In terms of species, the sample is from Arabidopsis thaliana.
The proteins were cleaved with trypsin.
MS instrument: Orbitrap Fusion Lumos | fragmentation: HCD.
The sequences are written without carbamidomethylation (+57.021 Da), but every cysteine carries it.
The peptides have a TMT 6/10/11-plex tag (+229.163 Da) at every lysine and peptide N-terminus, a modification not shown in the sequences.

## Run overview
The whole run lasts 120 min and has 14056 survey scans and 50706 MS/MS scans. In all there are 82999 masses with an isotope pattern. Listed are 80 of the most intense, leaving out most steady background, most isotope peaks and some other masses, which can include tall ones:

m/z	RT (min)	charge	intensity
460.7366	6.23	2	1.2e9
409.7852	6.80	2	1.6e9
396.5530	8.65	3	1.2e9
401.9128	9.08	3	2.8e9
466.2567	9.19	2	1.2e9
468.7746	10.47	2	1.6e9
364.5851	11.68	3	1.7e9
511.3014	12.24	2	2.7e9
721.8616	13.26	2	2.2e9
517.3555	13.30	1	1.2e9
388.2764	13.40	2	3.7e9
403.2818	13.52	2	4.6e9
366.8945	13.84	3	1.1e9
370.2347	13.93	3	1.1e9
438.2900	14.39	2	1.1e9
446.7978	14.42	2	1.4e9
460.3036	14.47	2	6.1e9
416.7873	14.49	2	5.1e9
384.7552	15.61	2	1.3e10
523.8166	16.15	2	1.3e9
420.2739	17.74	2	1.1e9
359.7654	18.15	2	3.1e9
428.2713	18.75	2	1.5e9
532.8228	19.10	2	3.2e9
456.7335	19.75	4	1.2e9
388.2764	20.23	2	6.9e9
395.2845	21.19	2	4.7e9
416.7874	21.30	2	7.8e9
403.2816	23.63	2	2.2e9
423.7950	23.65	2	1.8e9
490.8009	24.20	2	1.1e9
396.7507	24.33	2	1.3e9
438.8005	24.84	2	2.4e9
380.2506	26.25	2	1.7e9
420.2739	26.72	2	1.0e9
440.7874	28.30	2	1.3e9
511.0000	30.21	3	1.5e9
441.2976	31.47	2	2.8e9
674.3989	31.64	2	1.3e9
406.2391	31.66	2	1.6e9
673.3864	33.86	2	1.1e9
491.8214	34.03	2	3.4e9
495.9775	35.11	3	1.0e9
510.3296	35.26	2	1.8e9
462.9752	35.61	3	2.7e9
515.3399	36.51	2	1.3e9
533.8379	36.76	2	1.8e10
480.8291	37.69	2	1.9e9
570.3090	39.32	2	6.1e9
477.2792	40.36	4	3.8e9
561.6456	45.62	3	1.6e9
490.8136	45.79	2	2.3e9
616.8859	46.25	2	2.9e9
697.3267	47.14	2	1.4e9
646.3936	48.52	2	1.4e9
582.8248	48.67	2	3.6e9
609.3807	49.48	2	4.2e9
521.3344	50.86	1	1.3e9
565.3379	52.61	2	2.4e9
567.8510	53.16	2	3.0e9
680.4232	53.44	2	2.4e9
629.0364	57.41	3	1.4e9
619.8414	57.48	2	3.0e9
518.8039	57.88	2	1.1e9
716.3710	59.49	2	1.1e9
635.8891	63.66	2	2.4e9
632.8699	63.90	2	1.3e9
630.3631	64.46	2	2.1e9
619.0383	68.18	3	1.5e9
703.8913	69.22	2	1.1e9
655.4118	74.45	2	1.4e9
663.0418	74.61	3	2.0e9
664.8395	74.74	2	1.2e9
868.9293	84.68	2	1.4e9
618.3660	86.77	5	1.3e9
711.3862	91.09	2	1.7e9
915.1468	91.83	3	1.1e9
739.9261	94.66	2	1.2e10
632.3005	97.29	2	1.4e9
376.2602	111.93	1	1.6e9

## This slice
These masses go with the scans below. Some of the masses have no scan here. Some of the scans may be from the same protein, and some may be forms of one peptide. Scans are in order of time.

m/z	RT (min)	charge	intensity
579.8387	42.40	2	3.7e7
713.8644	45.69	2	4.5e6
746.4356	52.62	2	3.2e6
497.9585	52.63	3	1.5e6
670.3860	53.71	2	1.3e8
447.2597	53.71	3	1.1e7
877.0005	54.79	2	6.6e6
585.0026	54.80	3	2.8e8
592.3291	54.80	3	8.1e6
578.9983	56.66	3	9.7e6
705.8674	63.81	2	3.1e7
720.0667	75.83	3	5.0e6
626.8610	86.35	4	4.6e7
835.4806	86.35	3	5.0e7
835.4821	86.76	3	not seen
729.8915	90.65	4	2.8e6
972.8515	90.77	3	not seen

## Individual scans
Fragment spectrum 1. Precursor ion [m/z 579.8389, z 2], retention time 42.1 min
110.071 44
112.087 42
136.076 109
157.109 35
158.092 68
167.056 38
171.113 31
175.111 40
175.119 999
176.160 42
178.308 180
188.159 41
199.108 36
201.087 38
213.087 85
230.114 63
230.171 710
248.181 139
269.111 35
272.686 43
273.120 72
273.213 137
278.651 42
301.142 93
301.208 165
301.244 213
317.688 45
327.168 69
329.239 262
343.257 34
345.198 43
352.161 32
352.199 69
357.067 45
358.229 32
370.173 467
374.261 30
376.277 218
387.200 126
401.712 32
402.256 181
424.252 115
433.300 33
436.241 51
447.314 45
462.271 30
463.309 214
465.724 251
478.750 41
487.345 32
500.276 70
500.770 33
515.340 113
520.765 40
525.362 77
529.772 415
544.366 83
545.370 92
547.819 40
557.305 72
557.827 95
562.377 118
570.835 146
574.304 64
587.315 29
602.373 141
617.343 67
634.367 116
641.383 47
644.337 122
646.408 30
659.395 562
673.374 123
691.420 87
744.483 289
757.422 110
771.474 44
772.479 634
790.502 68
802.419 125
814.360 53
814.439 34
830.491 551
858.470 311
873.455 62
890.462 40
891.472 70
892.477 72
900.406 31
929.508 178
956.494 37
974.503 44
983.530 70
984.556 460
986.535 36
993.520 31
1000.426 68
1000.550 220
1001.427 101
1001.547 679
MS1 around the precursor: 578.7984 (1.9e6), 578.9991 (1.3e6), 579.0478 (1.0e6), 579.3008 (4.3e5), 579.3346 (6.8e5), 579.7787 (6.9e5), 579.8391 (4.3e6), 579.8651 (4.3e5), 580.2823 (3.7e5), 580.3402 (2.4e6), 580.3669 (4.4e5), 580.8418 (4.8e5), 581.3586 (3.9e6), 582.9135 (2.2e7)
Ion assignments:
- Imm-R-NH3, 112.087
- y1-H2O, 157.109
- y1-NH3, 158.092
- y1, 175.119
- whole tag, 230.171
- y2-NH3, 273.120
- a1, 273.213
- b1, 301.208
- y3-NH3, 370.173
- a2, 374.261
- y3, 387.200
- b2, 402.256
- a3, 487.345
- b3, 515.340
- y5, 557.305
- precursor-H2O^2, 570.835
- b4, 602.373
- b5-H2O, 641.383
- y6, 644.337
- b5, 659.395
- a6, 744.483
- y7, 757.422
- b6, 772.479
- y8, 858.470
- b8, 984.556
Best hit: ATLSGLPDR
Certainty: firm, 99%
Competing matches: none found
Further peaks fit a co-eluting peptide: QESVEATAEVSK [z=3] - y1 376.277, y2 463.309, y3 562.377, b3 574.304, b4 673.374, y4 691.420, b5 802.419, b6 873.455, b7 974.503

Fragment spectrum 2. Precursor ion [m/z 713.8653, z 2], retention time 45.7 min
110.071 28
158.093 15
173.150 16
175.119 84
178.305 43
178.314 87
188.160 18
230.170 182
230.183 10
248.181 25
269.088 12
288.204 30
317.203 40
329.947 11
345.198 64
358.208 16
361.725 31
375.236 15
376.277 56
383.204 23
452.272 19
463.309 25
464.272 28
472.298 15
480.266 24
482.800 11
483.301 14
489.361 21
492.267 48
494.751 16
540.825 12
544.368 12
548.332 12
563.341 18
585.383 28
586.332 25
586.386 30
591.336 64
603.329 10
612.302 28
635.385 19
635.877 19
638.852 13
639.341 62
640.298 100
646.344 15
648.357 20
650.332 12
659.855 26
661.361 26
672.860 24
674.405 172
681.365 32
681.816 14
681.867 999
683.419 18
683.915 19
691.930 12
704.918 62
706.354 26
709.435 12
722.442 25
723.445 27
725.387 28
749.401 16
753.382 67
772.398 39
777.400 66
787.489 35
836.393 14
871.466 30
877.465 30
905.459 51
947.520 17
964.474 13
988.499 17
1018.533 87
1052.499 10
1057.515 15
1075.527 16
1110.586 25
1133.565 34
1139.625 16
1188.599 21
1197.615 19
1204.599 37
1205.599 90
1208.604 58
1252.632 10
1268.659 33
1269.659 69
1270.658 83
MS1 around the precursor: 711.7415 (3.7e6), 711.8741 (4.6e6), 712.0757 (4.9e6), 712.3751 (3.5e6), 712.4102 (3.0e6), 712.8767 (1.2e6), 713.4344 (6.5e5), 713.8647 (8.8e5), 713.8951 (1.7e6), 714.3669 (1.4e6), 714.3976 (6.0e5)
Ion assignments:
- y1-NH3, 158.093
- y1, 175.119
- whole tag, 230.170
- y2, 288.204
- a1, 317.203
- b1, 345.198
- y3-NH3, 358.208
- y3, 375.236
- a2, 464.272
- b2, 492.267
- a3, 563.341
- y5-CH4SO, 586.332
- b3, 591.336
- b4, 648.357
- y5, 650.332
- precursor-CH4SO^2, 681.867
- a5, 749.401
- y7-CH4SO, 772.398
- b5, 777.400
- y7, 836.393
- y8-CH4SO, 871.466
- a6, 877.465
- b6, 905.459
- b7-CH4SO, 988.499
- y9-CH4SO, 1018.533
- b7, 1052.499
- b8-CH4SO, 1075.527
Best hit: DFVGEQM[+15.9949]SLR
Certainty: good, 90%
Competing matches: none found

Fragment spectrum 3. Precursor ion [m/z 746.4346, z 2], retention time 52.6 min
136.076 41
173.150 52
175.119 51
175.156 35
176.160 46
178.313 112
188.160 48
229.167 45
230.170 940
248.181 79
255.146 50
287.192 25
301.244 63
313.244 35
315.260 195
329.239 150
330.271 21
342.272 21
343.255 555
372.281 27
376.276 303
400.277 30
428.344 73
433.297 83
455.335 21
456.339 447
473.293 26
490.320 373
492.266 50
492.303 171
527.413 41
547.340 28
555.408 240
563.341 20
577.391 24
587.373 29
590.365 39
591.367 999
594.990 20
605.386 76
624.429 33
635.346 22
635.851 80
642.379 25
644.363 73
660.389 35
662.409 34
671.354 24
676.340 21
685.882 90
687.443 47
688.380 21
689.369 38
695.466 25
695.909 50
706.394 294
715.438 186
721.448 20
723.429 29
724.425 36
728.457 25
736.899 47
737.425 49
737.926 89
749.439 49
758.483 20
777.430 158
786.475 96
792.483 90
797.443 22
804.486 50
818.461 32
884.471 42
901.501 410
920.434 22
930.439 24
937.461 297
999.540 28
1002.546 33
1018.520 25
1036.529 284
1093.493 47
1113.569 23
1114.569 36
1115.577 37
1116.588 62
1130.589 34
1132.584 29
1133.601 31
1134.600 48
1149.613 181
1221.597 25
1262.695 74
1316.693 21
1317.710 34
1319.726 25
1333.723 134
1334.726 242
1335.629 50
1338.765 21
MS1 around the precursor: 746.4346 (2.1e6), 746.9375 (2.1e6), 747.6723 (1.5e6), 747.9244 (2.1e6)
Ion assignments:
- whole tag, 230.170
- a1, 315.260
- b1, 343.255
- y1, 376.276
- a2, 428.344
- b2, 456.339
- y2-NH3, 473.293
- y2, 490.320
- a3, 527.413
- b3, 555.408
- y3, 591.367
- a4, 687.443
- y4-H2O, 688.380
- y4-NH3, 689.369
- y4, 706.394
- b4, 715.438
- precursor-H2O^2, 737.425
- precursor-NH3^2, 737.926
- a5, 758.483
- y5, 777.430
- b5, 786.475
- b6-NH3, 884.471
- b6, 901.501
- y6-NH3, 920.434
- y6, 937.461
- b7, 1002.546
- y7-H2O, 1018.520
- y7, 1036.529
- b8, 1116.588
- y8-NH3, 1132.584
- y8, 1149.613
Best hit: LIVCAN[+0.9840]TNK
Certainty: firm, 99%
Competing matches: none found

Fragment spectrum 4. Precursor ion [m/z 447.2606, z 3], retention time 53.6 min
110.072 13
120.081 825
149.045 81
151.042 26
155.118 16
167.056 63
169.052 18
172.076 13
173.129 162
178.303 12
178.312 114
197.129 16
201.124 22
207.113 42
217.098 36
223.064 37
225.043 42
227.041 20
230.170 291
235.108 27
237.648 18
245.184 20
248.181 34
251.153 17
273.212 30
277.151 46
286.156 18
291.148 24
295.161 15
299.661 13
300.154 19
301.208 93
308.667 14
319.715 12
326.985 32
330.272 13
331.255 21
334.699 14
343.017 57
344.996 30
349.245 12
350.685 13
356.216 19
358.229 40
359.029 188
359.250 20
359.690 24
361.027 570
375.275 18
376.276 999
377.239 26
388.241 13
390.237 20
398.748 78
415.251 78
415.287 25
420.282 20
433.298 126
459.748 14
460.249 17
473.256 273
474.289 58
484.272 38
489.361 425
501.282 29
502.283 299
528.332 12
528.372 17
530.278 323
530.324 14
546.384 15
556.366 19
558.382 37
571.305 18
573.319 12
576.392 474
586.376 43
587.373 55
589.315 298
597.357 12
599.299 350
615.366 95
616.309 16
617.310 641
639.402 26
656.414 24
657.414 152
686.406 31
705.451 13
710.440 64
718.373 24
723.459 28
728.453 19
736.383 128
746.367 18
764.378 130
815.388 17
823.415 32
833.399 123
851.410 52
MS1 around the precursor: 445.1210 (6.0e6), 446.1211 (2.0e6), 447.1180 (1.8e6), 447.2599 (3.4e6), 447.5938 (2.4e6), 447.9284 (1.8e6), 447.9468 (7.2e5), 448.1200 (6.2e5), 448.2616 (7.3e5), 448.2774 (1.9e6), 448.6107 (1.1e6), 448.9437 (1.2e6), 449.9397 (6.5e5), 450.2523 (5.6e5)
Ion assignments:
- Imm-F, 120.081
- int(SL-CO), 173.129
- int(SL), 201.124
- int(SF-CO), 207.113
- int(SF-H2O), 217.098
- whole tag, 230.170
- int(SF), 235.108
- y2^2, 245.184
- a1, 273.212
- b1, 301.208
- b2, 358.229
- y1-NH3, 359.250
- y1, 376.276
- b3, 473.256
- y2, 489.361
- a4, 502.283
- b4, 530.278
- y3-H2O, 558.382
- y3, 576.392
- a5, 589.315
- b5-H2O, 599.299
- b5, 617.310
- y4-H2O, 705.451
- y4, 723.459
- a6, 736.383
- b6-H2O, 746.367
- b6, 764.378
- a7, 823.415
- b7-H2O, 833.399
- b7, 851.410
Best hit: AGDGSFSLK
Certainty: firm, 99%
Competing matches: none found

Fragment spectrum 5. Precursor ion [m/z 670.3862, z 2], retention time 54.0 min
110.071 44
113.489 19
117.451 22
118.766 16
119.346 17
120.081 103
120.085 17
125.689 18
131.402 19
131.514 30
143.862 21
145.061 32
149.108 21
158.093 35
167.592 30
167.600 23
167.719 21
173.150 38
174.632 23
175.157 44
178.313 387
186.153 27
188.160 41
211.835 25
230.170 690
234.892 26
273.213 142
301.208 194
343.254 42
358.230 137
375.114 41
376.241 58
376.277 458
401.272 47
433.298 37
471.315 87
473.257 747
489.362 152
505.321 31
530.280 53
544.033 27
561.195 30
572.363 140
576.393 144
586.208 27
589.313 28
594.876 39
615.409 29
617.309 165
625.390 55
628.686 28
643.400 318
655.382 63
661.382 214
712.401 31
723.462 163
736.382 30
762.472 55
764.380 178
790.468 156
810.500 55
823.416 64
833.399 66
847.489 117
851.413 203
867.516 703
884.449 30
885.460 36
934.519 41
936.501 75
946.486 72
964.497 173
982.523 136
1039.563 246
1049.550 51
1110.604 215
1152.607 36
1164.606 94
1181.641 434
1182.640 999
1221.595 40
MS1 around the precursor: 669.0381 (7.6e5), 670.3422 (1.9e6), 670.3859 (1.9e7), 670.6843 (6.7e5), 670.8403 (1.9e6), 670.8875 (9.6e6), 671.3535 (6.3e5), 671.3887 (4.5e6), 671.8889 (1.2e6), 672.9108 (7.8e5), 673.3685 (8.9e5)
The same neutral mass as scan 4, in a different charge state and at about the same time. Shared peaks include that scan's b4, b5, b6, b7, y1, y2, y3 and y4.
Ion assignments:
- Imm-F, 120.081
- int(GS), 145.061
- whole tag, 230.170
- a1, 273.213
- b1, 301.208
- b2, 358.230
- y1, 376.277
- b3, 473.257
- y2, 489.362
- b4, 530.280
- y3, 576.393
- a5, 589.313
- b5, 617.309
- precursor-H2O^2, 661.382
- y4, 723.462
- a6, 736.382
- b6, 764.380
- y5, 810.500
- a7, 823.416
- b7-H2O, 833.399
- b7, 851.413
- y6, 867.516
- a8, 936.501
- b8-H2O, 946.486
- b8, 964.497
- y8, 1039.563
Best hit: AGDGSFSLK
Certainty: firm, 99%
Competing matches: none found

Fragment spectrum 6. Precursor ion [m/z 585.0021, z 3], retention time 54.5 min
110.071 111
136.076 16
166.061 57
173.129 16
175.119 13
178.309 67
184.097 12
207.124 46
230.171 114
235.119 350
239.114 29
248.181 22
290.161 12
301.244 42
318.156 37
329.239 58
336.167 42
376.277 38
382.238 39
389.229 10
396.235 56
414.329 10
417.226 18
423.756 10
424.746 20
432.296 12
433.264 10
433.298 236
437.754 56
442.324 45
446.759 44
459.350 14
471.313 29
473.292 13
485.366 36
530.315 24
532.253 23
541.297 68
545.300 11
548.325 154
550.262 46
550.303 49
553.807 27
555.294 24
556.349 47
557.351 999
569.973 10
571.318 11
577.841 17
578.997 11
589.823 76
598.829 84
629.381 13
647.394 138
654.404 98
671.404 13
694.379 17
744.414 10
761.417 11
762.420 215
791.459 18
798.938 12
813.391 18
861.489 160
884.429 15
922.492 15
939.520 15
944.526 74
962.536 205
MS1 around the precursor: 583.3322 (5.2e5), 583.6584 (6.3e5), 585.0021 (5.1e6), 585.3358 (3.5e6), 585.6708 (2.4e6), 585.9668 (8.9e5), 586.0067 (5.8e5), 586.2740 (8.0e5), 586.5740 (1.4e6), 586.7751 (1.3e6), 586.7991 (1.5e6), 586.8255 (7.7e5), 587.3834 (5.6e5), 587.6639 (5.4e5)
Ion assignments:
- Imm-H, 110.071
- int(PH-CO), 207.124
- whole tag, 230.171
- int(PH), 235.119
- int(HT), 239.114
- a1, 301.244
- int(PHT-H2O), 318.156
- b1, 329.239
- int(PHT), 336.167
- y1, 376.277
- b5^2, 396.235
- a2, 414.329
- y2, 433.298
- b6-H2O^2, 437.754
- b2, 442.324
- b6^2, 446.759
- y3-H2O, 530.315
- y8-H2O^2, 541.297
- y3, 548.325
- int(PHTVD), 550.262
- y8^2, 550.303
- b8^2, 553.807
- b3, 557.351
- precursor-H2O^3, 578.997
- y9-H2O^2, 589.823
- y9^2, 598.829
- y4-H2O, 629.381
- y4, 647.394
- b4, 654.404
- y5-H2O, 744.414
- y5, 762.420
- b5, 791.459
- y6, 861.489
- y7-H2O, 944.526
- y7, 962.536
Best hit: VIDPHTVDVDGK
Certainty: firm, 99%
Competing matches: none found

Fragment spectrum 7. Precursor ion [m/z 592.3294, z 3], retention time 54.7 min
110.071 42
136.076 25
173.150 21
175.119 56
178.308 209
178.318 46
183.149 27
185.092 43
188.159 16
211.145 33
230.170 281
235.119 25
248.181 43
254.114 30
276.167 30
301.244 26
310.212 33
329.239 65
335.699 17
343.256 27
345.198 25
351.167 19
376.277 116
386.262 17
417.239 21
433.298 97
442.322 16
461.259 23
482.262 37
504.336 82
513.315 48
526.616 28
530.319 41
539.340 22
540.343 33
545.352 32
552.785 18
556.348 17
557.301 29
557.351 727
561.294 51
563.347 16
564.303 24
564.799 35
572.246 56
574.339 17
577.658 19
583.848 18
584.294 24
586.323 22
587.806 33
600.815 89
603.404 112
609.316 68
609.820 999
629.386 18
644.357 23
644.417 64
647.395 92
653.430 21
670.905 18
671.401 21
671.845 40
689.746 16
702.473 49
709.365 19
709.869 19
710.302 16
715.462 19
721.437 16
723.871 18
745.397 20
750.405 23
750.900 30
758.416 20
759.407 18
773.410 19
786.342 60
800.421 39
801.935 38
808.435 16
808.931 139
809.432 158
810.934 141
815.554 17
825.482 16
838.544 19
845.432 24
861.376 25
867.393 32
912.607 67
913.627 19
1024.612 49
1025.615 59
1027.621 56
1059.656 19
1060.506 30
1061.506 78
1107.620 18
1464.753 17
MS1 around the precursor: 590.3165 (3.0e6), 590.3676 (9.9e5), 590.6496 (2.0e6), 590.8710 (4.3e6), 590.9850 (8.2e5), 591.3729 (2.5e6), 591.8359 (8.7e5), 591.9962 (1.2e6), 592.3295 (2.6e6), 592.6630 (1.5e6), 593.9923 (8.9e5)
Compared with scan 6, the neutral mass is about 21.98 Da heavier. Shared peaks include that scan's b1, b2, b3, y1, y2 and y4. Moved by the same mass, divided by the ion's charge: that scan's b8^2 to 564.799, y8^2 to 561.294, y9^2 to 609.820.
Ion assignments:
- Imm-H, 110.071
- whole tag, 230.170
- int(PH), 235.119
- a1, 301.244
- b1, 329.239
- y1, 376.277
- y2, 433.298
- b2, 442.322
- y3-H2O, 530.319
- b3-H2O, 539.340
- y8-NH3^2, 552.785
- b3, 557.351
- y8^2, 561.294
- b8^2, 564.799
- int(PHTVD[+21.9819]), 572.246
- precursor-H2O^3, 586.323
- y9-H2O^2, 600.815
- y9^2, 609.820
- y4-H2O, 629.386
- y4, 647.395
- b10^2, 671.845
- y11^2, 723.871
Best hit: VIDPHTVDVDGK, carrying a sodium ion in place of a proton (+21.982 Da) at an undetermined site
Certainty: good, 90%
Competing matches: none found

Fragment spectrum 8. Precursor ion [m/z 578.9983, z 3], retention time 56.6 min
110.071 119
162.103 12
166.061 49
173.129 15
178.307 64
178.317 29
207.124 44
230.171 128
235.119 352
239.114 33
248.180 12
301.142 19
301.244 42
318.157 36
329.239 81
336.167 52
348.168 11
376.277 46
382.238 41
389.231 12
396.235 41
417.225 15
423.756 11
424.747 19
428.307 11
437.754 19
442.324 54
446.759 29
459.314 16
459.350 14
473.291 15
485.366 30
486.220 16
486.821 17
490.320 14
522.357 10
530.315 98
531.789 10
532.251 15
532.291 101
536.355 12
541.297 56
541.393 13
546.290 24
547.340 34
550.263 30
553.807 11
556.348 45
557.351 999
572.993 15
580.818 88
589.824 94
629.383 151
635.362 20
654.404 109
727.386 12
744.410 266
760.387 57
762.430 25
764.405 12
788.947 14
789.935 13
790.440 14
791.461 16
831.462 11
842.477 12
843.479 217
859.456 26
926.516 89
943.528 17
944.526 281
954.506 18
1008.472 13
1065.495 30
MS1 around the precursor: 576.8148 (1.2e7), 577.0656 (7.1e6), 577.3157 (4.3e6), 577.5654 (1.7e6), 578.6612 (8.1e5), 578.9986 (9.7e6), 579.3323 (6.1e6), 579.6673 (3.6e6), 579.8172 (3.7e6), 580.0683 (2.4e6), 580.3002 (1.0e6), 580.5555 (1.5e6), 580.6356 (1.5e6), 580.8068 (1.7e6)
Against scan 6, this peptide measures about 18.01 Da lighter. Shared peaks include scan 6's b2, b3, b4, b5, b5^2, b6^2, b8^2 and y1. Shifted by that mass: scan 6's y3 to 530.315, y4 to 629.383, y5 to 744.410, y6 to 843.479, y7 to 944.526.
Ion assignments:
- Imm-H, 110.071
- int(PH-CO), 207.124
- whole tag, 230.171
- int(PH), 235.119
- int(HT), 239.114
- a1, 301.244
- int(PHT-H2O), 318.157
- b1, 329.239
- int(PHT), 336.167
- y1, 376.277
- b5^2, 396.235
- b6-H2O^2, 437.754
- b2, 442.324
- b6^2, 446.759
- y3, 530.315
- y8-H2O^2, 532.291
- y8^2, 541.297
- int(PHTVD), 550.263
- b8^2, 553.807
- b3, 557.351
- precursor-H2O^3, 572.993
- y9-H2O^2, 580.818
- y9^2, 589.824
- y4, 629.383
- b4, 654.404
- y5-NH3, 727.386
- y5, 744.410
- b5, 791.461
- y6, 843.479
- y7-H2O, 926.516
- y7, 944.526
Best hit: VIDPHTVDVD[-18.0106]GK
Certainty: good, 85%
Competing matches: none found

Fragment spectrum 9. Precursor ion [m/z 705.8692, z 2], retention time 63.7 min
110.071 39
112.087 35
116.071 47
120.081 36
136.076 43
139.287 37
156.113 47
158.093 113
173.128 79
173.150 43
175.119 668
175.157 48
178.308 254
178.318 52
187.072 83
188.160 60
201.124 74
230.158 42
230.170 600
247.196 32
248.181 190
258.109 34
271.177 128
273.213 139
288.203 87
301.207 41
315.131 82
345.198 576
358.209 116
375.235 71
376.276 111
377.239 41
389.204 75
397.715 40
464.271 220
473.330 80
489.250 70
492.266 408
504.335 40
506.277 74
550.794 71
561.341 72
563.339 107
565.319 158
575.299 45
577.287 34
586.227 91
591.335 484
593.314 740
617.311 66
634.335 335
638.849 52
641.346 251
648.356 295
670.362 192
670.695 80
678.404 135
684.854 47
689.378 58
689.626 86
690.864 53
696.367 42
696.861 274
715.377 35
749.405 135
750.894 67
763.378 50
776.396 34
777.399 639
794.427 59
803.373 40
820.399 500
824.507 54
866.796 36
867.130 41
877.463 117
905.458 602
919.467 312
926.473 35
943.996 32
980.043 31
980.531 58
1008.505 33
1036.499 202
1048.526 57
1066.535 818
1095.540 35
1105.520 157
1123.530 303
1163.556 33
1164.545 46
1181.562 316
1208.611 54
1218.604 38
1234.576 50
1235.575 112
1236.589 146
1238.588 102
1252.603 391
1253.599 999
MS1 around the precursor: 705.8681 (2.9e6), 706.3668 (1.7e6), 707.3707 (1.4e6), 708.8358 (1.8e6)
Against scan 2, this peptide measures about 15.99 Da lighter. Recurring here: that scan's b2, b3, b4, b5, b6, y1, y2 and y3. Moved by the same mass: scan 2's b7 to 1036.499, y5 to 634.335, y7 to 820.399.
Ion assignments:
- Imm-R-NH3, 112.087
- Imm-F, 120.081
- y1-NH3, 158.093
- int(SL-CO), 173.128
- y1, 175.119
- int(GE), 187.072
- int(SL), 201.124
- whole tag, 230.170
- int(EQ), 258.109
- y2-NH3, 271.177
- y2, 288.203
- int(GEQ), 315.131
- b1, 345.198
- y3-NH3, 358.209
- y3, 375.235
- a2, 464.271
- y4-NH3, 489.250
- b2, 492.266
- y4, 506.277
- a3, 563.339
- b3, 591.335
- y5-NH3, 617.311
- y5, 634.335
- b4, 648.356
- precursor-H2O^2, 696.861
- a5, 749.405
- y6, 763.378
- b5, 777.399
- y7-NH3, 803.373
- y7, 820.399
- a6, 877.463
- b6, 905.458
- y8, 919.467
- a7, 1008.505
- b7, 1036.499
- y9-H2O, 1048.526
- y9, 1066.535
- a8, 1095.540
- b8-H2O, 1105.520
- b8, 1123.530
- b9-H2O, 1218.604
Best hit: DFVGEQMSLR
Certainty: firm, 99%
Competing matches: none found

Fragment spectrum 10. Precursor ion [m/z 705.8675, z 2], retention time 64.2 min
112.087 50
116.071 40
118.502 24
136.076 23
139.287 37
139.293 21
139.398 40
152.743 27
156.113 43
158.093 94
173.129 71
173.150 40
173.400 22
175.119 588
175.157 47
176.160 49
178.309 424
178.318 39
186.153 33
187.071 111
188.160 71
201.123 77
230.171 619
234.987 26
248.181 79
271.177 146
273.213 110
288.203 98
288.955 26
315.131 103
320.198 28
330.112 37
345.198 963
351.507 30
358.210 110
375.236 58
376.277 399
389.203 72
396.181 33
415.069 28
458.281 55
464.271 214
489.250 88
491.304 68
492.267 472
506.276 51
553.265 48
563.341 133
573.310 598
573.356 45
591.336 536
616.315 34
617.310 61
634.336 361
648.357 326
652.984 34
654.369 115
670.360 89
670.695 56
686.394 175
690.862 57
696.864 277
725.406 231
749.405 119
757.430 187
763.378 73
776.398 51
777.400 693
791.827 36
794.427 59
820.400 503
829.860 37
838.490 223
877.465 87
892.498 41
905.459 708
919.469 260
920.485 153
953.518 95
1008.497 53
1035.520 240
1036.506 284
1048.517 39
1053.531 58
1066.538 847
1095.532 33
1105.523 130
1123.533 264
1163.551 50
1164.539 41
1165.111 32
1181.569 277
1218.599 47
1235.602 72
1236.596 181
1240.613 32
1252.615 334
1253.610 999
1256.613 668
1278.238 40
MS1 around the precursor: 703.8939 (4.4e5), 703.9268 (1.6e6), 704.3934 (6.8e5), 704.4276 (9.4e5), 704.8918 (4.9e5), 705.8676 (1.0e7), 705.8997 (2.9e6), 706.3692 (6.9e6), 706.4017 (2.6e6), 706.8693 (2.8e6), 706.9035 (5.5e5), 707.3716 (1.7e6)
Same precursor as scan 9. Recurring here: scan 9's y2, y3, y4, y5, y6, y7, y8 and y9.
Ion assignments:
- Imm-R-NH3, 112.087
- y1-NH3, 158.093
- int(SL-CO), 173.129
- y1, 175.119
- int(GE), 187.071
- int(SL), 201.123
- whole tag, 230.171
- y2-NH3, 271.177
- y2, 288.203
- int(GEQ), 315.131
- b1, 345.198
- y3-NH3, 358.210
- y3, 375.236
- a2, 464.271
- y4-NH3, 489.250
- b2, 492.267
- y4, 506.276
- a3, 563.341
- b3, 591.336
- y5-NH3, 617.310
- y5, 634.336
- b4, 648.357
- precursor-H2O^2, 696.864
- a5, 749.405
- y6, 763.378
- b5, 777.400
- y7, 820.400
- a6, 877.465
- b6, 905.459
- y8, 919.469
- b7, 1036.506
- y9-H2O, 1048.517
- y9, 1066.538
- a8, 1095.532
- b8-H2O, 1105.523
- b8, 1123.533
- b9-H2O, 1218.599
Best hit: DFVGEQMSLR
Certainty: firm, 99%
Competing matches: none found
Further peaks fit a co-eluting peptide: DLDIAYDK [z=2] - y1 376.277, b2 458.281, y2 491.304, b3 573.310, y3 654.369, b4 686.394, y4 725.406, b5 757.430, y5 838.490, y6 953.518, b7 1035.520

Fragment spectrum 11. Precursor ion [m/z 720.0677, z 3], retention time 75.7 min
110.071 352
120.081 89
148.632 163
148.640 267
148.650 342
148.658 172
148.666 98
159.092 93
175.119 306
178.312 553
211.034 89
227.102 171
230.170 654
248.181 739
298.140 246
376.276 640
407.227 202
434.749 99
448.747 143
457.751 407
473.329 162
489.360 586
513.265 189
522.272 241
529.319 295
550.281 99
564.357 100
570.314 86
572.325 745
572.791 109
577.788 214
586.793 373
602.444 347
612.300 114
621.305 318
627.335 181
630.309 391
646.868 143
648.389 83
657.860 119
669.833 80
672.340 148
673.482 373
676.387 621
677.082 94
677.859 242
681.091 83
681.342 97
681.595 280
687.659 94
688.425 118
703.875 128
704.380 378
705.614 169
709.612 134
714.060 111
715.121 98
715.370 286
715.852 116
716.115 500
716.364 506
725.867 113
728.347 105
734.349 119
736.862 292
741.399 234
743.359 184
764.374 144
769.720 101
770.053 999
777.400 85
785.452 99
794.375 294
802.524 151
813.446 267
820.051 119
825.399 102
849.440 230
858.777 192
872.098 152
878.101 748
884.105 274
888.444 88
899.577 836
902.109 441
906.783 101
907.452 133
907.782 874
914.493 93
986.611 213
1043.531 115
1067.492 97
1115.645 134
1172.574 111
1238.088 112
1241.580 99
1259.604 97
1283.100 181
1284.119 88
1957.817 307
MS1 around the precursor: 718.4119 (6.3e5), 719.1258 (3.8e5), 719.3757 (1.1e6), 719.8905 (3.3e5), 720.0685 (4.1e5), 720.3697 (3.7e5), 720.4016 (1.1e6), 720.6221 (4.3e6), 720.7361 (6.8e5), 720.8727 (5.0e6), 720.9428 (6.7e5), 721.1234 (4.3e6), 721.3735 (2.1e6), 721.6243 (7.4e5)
Ion assignments:
- Imm-H, 110.071
- Imm-F, 120.081
- whole tag, 230.170
- int(PEA), 298.140
- y1, 376.276
- b5^2, 407.227
- b6-H2O^2, 448.747
- b6^2, 457.751
- y2, 489.360
- b7-H2O^2, 513.265
- b7^2, 522.272
- b3, 529.319
- b8-H2O^2, 577.788
- b8^2, 586.793
- y3, 602.444
- b9-H2O^2, 621.305
- b9^2, 630.309
- a4, 648.389
- b10-H2O^2, 669.833
- y4, 673.482
- b4, 676.387
- precursor-H2O^3, 714.060
- b11-H2O^2, 734.349
- b11^2, 743.359
- a5, 785.452
- y5, 802.524
- b5, 813.446
- y6, 899.577
- b6, 914.493
- y7, 986.611
- b7, 1043.531
- y8, 1115.645
- b8, 1172.574
- b9, 1259.604
Best hit: GIEFHTEESPEAIIK
Certainty: firm, 99%
Competing matches: none found

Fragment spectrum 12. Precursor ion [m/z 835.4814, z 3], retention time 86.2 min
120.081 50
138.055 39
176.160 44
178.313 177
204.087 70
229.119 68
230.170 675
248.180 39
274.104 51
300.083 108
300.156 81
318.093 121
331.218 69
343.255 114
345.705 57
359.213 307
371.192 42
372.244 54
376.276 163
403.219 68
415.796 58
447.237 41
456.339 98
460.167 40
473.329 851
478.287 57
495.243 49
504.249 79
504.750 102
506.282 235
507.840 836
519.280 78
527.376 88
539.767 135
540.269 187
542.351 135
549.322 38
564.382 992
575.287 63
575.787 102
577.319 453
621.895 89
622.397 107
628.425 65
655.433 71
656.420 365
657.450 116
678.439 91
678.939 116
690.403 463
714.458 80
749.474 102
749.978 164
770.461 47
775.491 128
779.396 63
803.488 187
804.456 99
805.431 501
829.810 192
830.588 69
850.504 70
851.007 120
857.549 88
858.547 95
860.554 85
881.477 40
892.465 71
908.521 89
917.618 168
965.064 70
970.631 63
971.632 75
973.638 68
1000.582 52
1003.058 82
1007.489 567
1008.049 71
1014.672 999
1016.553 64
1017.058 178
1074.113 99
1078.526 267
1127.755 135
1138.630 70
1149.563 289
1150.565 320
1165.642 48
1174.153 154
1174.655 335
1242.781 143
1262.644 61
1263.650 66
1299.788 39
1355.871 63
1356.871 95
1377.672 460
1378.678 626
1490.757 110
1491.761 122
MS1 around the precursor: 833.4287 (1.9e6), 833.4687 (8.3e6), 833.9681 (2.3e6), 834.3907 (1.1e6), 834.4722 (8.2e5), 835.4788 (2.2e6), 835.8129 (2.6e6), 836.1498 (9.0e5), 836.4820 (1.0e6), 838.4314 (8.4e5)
Ion assignments:
- Imm-F, 120.081
- int(ID), 229.119
- whole tag, 230.170
- int(SDA), 274.104
- int(DSD-H2O), 300.083
- int(AID), 300.156
- int(DSD), 318.093
- a1, 331.218
- b1, 359.213
- int(DAAL), 371.192
- y1, 376.276
- y3^2, 415.796
- y2, 473.329
- a2, 478.287
- b2, 506.282
- y5^2, 507.840
- int(PSK), 542.351
- a3, 549.322
- y6^2, 564.382
- b3, 577.319
- y7^2, 621.895
- y7^2 13C, 622.397
- int(LPSK), 655.433
- y8^2, 678.439
- y8^2 13C, 678.939
- b4, 690.403
- y10^2, 749.474
- y10^2 13C, 749.978
- b5, 805.431
- precursor-NH3^3, 829.810
- y3, 830.588
- y12^2, 850.504
- y12^2 13C, 851.007
- b6, 892.465
- y4, 917.618
- b7, 1007.489
- b15-NH3^2, 1008.049
- y5, 1014.672
- b15^2, 1016.553
- b8, 1078.526
- y6, 1127.755
- b9, 1149.563
- b9 13C, 1150.565
- y7, 1242.781
- b10, 1262.644
- b10 13C, 1263.650
- y8, 1355.871
- y8 13C, 1356.871
- b11, 1377.672
- b11 13C, 1378.678
- b12, 1490.757
- b12 13C, 1491.761
Best hit: EFAIDSDAALDLPSKPK
Certainty: firm, 99%
Competing matches: none found

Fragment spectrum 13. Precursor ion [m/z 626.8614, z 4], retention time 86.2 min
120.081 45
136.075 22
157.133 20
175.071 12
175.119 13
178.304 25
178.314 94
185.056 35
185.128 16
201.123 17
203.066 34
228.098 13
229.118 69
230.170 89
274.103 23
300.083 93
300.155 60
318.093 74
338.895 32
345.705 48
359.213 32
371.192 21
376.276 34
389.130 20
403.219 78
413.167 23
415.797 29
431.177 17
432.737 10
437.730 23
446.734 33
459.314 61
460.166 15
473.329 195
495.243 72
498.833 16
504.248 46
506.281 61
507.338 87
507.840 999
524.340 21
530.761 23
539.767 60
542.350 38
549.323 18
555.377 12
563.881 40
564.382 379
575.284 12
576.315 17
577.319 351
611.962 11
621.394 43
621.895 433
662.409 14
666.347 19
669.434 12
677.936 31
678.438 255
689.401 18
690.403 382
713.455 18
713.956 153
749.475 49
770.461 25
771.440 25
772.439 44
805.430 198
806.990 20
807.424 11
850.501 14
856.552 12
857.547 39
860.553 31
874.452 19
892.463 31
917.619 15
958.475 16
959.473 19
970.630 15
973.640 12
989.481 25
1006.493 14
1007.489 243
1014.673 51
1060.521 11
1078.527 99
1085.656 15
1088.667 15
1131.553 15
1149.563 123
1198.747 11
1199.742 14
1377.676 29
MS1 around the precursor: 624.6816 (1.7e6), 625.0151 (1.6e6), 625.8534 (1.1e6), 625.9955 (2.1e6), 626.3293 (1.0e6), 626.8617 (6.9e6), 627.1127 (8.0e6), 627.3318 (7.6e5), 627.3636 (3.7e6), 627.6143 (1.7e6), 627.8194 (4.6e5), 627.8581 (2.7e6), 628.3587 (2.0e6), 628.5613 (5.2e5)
The same neutral mass as scan 12, in a different charge state and at about the same time. Recurring here: scan 12's y4, y5, y5^2, y6^2, y7^2, y8^2, y10^2 and y12^2.
Ion assignments:
- Imm-F, 120.081
- int(AI-CO), 157.133
- int(DS-CO), 175.071
- int(DS-H2O), 185.056
- int(AI), 185.128
- int(ID-CO), 201.123
- int(DS), 203.066
- int(ID), 229.118
- whole tag, 230.170
- int(SDA), 274.103
- int(DSD-H2O), 300.083
- int(AID), 300.155
- int(DSD), 318.093
- y5^3, 338.895
- b1, 359.213
- int(DAAL), 371.192
- y1, 376.276
- int(DSDA), 389.130
- y3^2, 415.797
- int(IDSD), 431.177
- y4^2, 459.314
- y2, 473.329
- y5-H2O^2, 498.833
- b2, 506.281
- y5^2, 507.840
- int(PSK-H2O), 524.340
- int(PSK), 542.350
- a3, 549.323
- y6-H2O^2, 555.377
- y6^2, 564.382
- b3, 577.319
- y7^2, 621.895
- a4, 662.409
- y8-H2O^2, 669.434
- y8^2, 678.438
- b4, 690.403
- y9^2, 713.956
- y10^2, 749.475
- b5, 805.430
- y11^2, 806.990
- y12^2, 850.501
- b6-H2O, 874.452
- b6, 892.463
- y4, 917.619
- b7-H2O, 989.481
- b7, 1007.489
- y5, 1014.673
- b8-H2O, 1060.521
- b8, 1078.527
- b9-H2O, 1131.553
- b9, 1149.563
- b11, 1377.676
Best hit: EFAIDSDAALDLPSKPK
Certainty: firm, 99%
Competing matches: none found

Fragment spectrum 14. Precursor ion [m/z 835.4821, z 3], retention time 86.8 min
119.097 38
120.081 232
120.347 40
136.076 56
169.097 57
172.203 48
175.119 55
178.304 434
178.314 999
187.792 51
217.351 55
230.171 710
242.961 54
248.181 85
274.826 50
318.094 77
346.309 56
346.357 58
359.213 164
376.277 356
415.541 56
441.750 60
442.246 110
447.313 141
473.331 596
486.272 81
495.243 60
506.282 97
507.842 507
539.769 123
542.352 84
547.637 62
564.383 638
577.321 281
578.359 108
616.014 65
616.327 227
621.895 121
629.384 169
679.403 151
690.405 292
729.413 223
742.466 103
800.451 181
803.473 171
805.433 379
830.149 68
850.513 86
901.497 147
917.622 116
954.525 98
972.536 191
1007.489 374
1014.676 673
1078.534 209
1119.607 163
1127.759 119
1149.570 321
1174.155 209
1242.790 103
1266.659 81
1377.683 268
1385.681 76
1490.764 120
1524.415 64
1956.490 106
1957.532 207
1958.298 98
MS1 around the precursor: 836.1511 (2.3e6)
The same precursor as scan 12. The peaks in common include that scan's y4, y5, y5^2, y6, y6^2, y7, y7^2 and y12^2.
Ion assignments:
- Imm-F, 120.081
- whole tag, 230.171
- int(DSD), 318.094
- b1, 359.213
- y1, 376.277
- y2, 473.331
- b2, 506.282
- y5^2, 507.842
- int(PSK), 542.352
- y6^2, 564.383
- b3, 577.321
- y7^2, 621.895
- b4, 690.405
- b5, 805.433
- y12^2, 850.513
- y4, 917.622
- b7, 1007.489
- y5, 1014.676
- b8, 1078.534
- y6, 1127.759
- b9, 1149.570
- y7, 1242.790
- b11, 1377.683
- b12, 1490.764
Best hit: EFAIDSDAALDLPSKPK
Certainty: firm, 99%
Competing matches: none found

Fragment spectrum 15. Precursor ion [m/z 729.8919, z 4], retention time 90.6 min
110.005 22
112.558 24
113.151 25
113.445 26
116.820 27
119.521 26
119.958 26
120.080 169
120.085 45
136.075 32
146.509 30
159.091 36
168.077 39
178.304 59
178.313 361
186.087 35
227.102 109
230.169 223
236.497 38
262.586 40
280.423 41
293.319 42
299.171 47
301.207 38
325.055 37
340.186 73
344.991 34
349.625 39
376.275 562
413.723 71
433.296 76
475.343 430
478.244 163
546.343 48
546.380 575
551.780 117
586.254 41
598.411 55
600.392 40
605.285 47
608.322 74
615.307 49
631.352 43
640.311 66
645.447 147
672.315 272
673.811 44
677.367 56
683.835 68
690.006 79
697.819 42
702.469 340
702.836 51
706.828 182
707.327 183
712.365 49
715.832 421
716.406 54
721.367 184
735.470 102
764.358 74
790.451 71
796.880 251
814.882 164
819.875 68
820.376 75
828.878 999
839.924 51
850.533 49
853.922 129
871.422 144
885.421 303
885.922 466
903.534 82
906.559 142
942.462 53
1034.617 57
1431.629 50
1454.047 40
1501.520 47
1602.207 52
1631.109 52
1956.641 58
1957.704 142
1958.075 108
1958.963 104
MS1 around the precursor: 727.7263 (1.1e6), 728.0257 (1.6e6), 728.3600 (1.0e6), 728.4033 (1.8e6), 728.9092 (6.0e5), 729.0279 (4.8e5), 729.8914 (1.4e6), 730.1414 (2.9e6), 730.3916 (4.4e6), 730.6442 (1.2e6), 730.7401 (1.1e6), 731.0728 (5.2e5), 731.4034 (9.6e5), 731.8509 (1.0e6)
Ion assignments:
- Imm-F, 120.080
- int(QG), 186.087
- int(PE), 227.102
- whole tag, 230.169
- int(IQG), 299.171
- int(PEI), 340.186
- y1, 376.275
- y2, 475.343
- y3, 546.380
- b4, 598.411
- y4, 645.447
- b10^2, 672.315
- y5, 702.469
- b11-H2O^2, 706.828
- b11-H2O^2 13C, 707.327
- b11^2, 715.832
- b5, 735.470
- b12^2, 764.358
- b13-H2O^2, 819.875
- b13-H2O^2 13C, 820.376
- b13^2, 828.878
- b14^2, 885.421
- b14^2 13C, 885.922
- y7, 906.559
- y8, 1034.617
Best hit: VLGVHM[+15.9949]CGEDSPEIIQGFGVAVK
Certainty: firm, 99%
Competing matches: none found

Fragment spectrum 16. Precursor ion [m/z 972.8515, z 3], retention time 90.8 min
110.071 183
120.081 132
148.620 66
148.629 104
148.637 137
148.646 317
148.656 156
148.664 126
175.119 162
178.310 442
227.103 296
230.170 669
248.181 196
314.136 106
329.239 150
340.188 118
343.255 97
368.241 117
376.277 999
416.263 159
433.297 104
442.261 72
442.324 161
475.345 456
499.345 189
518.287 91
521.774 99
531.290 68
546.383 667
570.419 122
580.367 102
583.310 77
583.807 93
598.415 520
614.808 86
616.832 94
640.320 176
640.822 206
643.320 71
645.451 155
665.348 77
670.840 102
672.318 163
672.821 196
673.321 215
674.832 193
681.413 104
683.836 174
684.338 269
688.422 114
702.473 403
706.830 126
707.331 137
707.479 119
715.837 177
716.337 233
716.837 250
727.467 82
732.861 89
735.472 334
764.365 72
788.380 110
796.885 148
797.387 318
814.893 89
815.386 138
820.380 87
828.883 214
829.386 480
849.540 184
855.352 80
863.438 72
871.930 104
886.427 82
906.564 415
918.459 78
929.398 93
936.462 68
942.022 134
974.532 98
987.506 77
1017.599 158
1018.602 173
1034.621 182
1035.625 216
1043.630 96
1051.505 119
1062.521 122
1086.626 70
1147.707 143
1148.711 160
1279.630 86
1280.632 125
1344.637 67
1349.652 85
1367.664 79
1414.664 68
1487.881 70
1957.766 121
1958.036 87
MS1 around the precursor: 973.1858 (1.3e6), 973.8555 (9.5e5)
Same neutral mass as scan 15, at another charge and at about the same time. Shared peaks include scan 15's b13^2, y1, y2, y3, y4, y5, y7 and y8.
Ion assignments:
- Imm-H, 110.071
- Imm-F, 120.081
- whole tag, 230.170
- int(SPE), 314.136
- b1, 329.239
- int(PEI), 340.188
- b5^2, 368.241
- y1, 376.277
- b2, 442.324
- y2, 475.345
- b3, 499.345
- b7^2, 521.774
- y3, 546.383
- a4, 570.419
- b4, 598.415
- b9^2, 614.808
- y4, 645.451
- b10^2, 672.318
- b10^2 13C, 672.821
- b10^2 13C2, 673.321
- y5, 702.473
- b11-H2O^2, 706.830
- b11-H2O^2 13C, 707.331
- a5, 707.479
- b11^2, 715.837
- b11^2 13C, 716.337
- b11^2 13C2, 716.837
- b5, 735.472
- b12^2, 764.365
- b13^2, 828.883
- y6, 849.540
- y22^3, 863.438
- y7, 906.564
- y8-NH3, 1017.599
- y8-NH3 13C, 1018.602
- y8, 1034.621
- y8 13C, 1035.625
- y9, 1147.707
- y9 13C, 1148.711
- b10-CH4SO, 1279.630
- b10-CH4SO 13C, 1280.632
Best hit: VLGVHM[+15.9949]CGEDSPEIIQGFGVAVK
Certainty: firm, 99%
Competing matches: none found

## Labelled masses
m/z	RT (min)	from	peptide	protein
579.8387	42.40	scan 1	ATLSGLPDR	EMB2360
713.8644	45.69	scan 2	DFVGEQM[+15.9949]SLR	EMB2360
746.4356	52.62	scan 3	LIVCAN[+0.9840]TNK	EMB2360
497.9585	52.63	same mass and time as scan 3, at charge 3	LIVCAN[+0.9840]TNK	EMB2360
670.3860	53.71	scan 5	AGDGSFSLK	EMB2360
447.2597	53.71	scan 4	AGDGSFSLK	EMB2360
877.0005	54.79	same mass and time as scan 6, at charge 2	VIDPHTVDVDGK	EMB2360
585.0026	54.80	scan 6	VIDPHTVDVDGK	EMB2360
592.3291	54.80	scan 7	VIDPHTVDVDGK, carrying a sodium ion in place of a proton (+21.982 Da) at an undetermined site	EMB2360
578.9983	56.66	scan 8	VIDPHTVDVD[-18.0106]GK	EMB2360
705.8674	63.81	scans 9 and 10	DFVGEQMSLR	EMB2360
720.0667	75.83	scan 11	GIEFHTEESPEAIIK	EMB2360
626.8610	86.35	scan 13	EFAIDSDAALDLPSKPK	EMB2360
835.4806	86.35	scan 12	EFAIDSDAALDLPSKPK	EMB2360
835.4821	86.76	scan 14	EFAIDSDAALDLPSKPK	EMB2360
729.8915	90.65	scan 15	VLGVHM[+15.9949]CGEDSPEIIQGFGVAVK	EMB2360
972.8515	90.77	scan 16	VLGVHM[+15.9949]CGEDSPEIIQGFGVAVK	EMB2360

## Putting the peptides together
- Scans 1, 2, 3, 4, 5, 6, 7, 8, 9, 10, 11, 12, 13, 14, 15 and 16: 8 peptides of Glutathione reductase, chloroplastic (EMB2360, P42770). These scans cover residues 210-221, 245-261, 305-338, 470-478 and 483-514 of its 565 residues.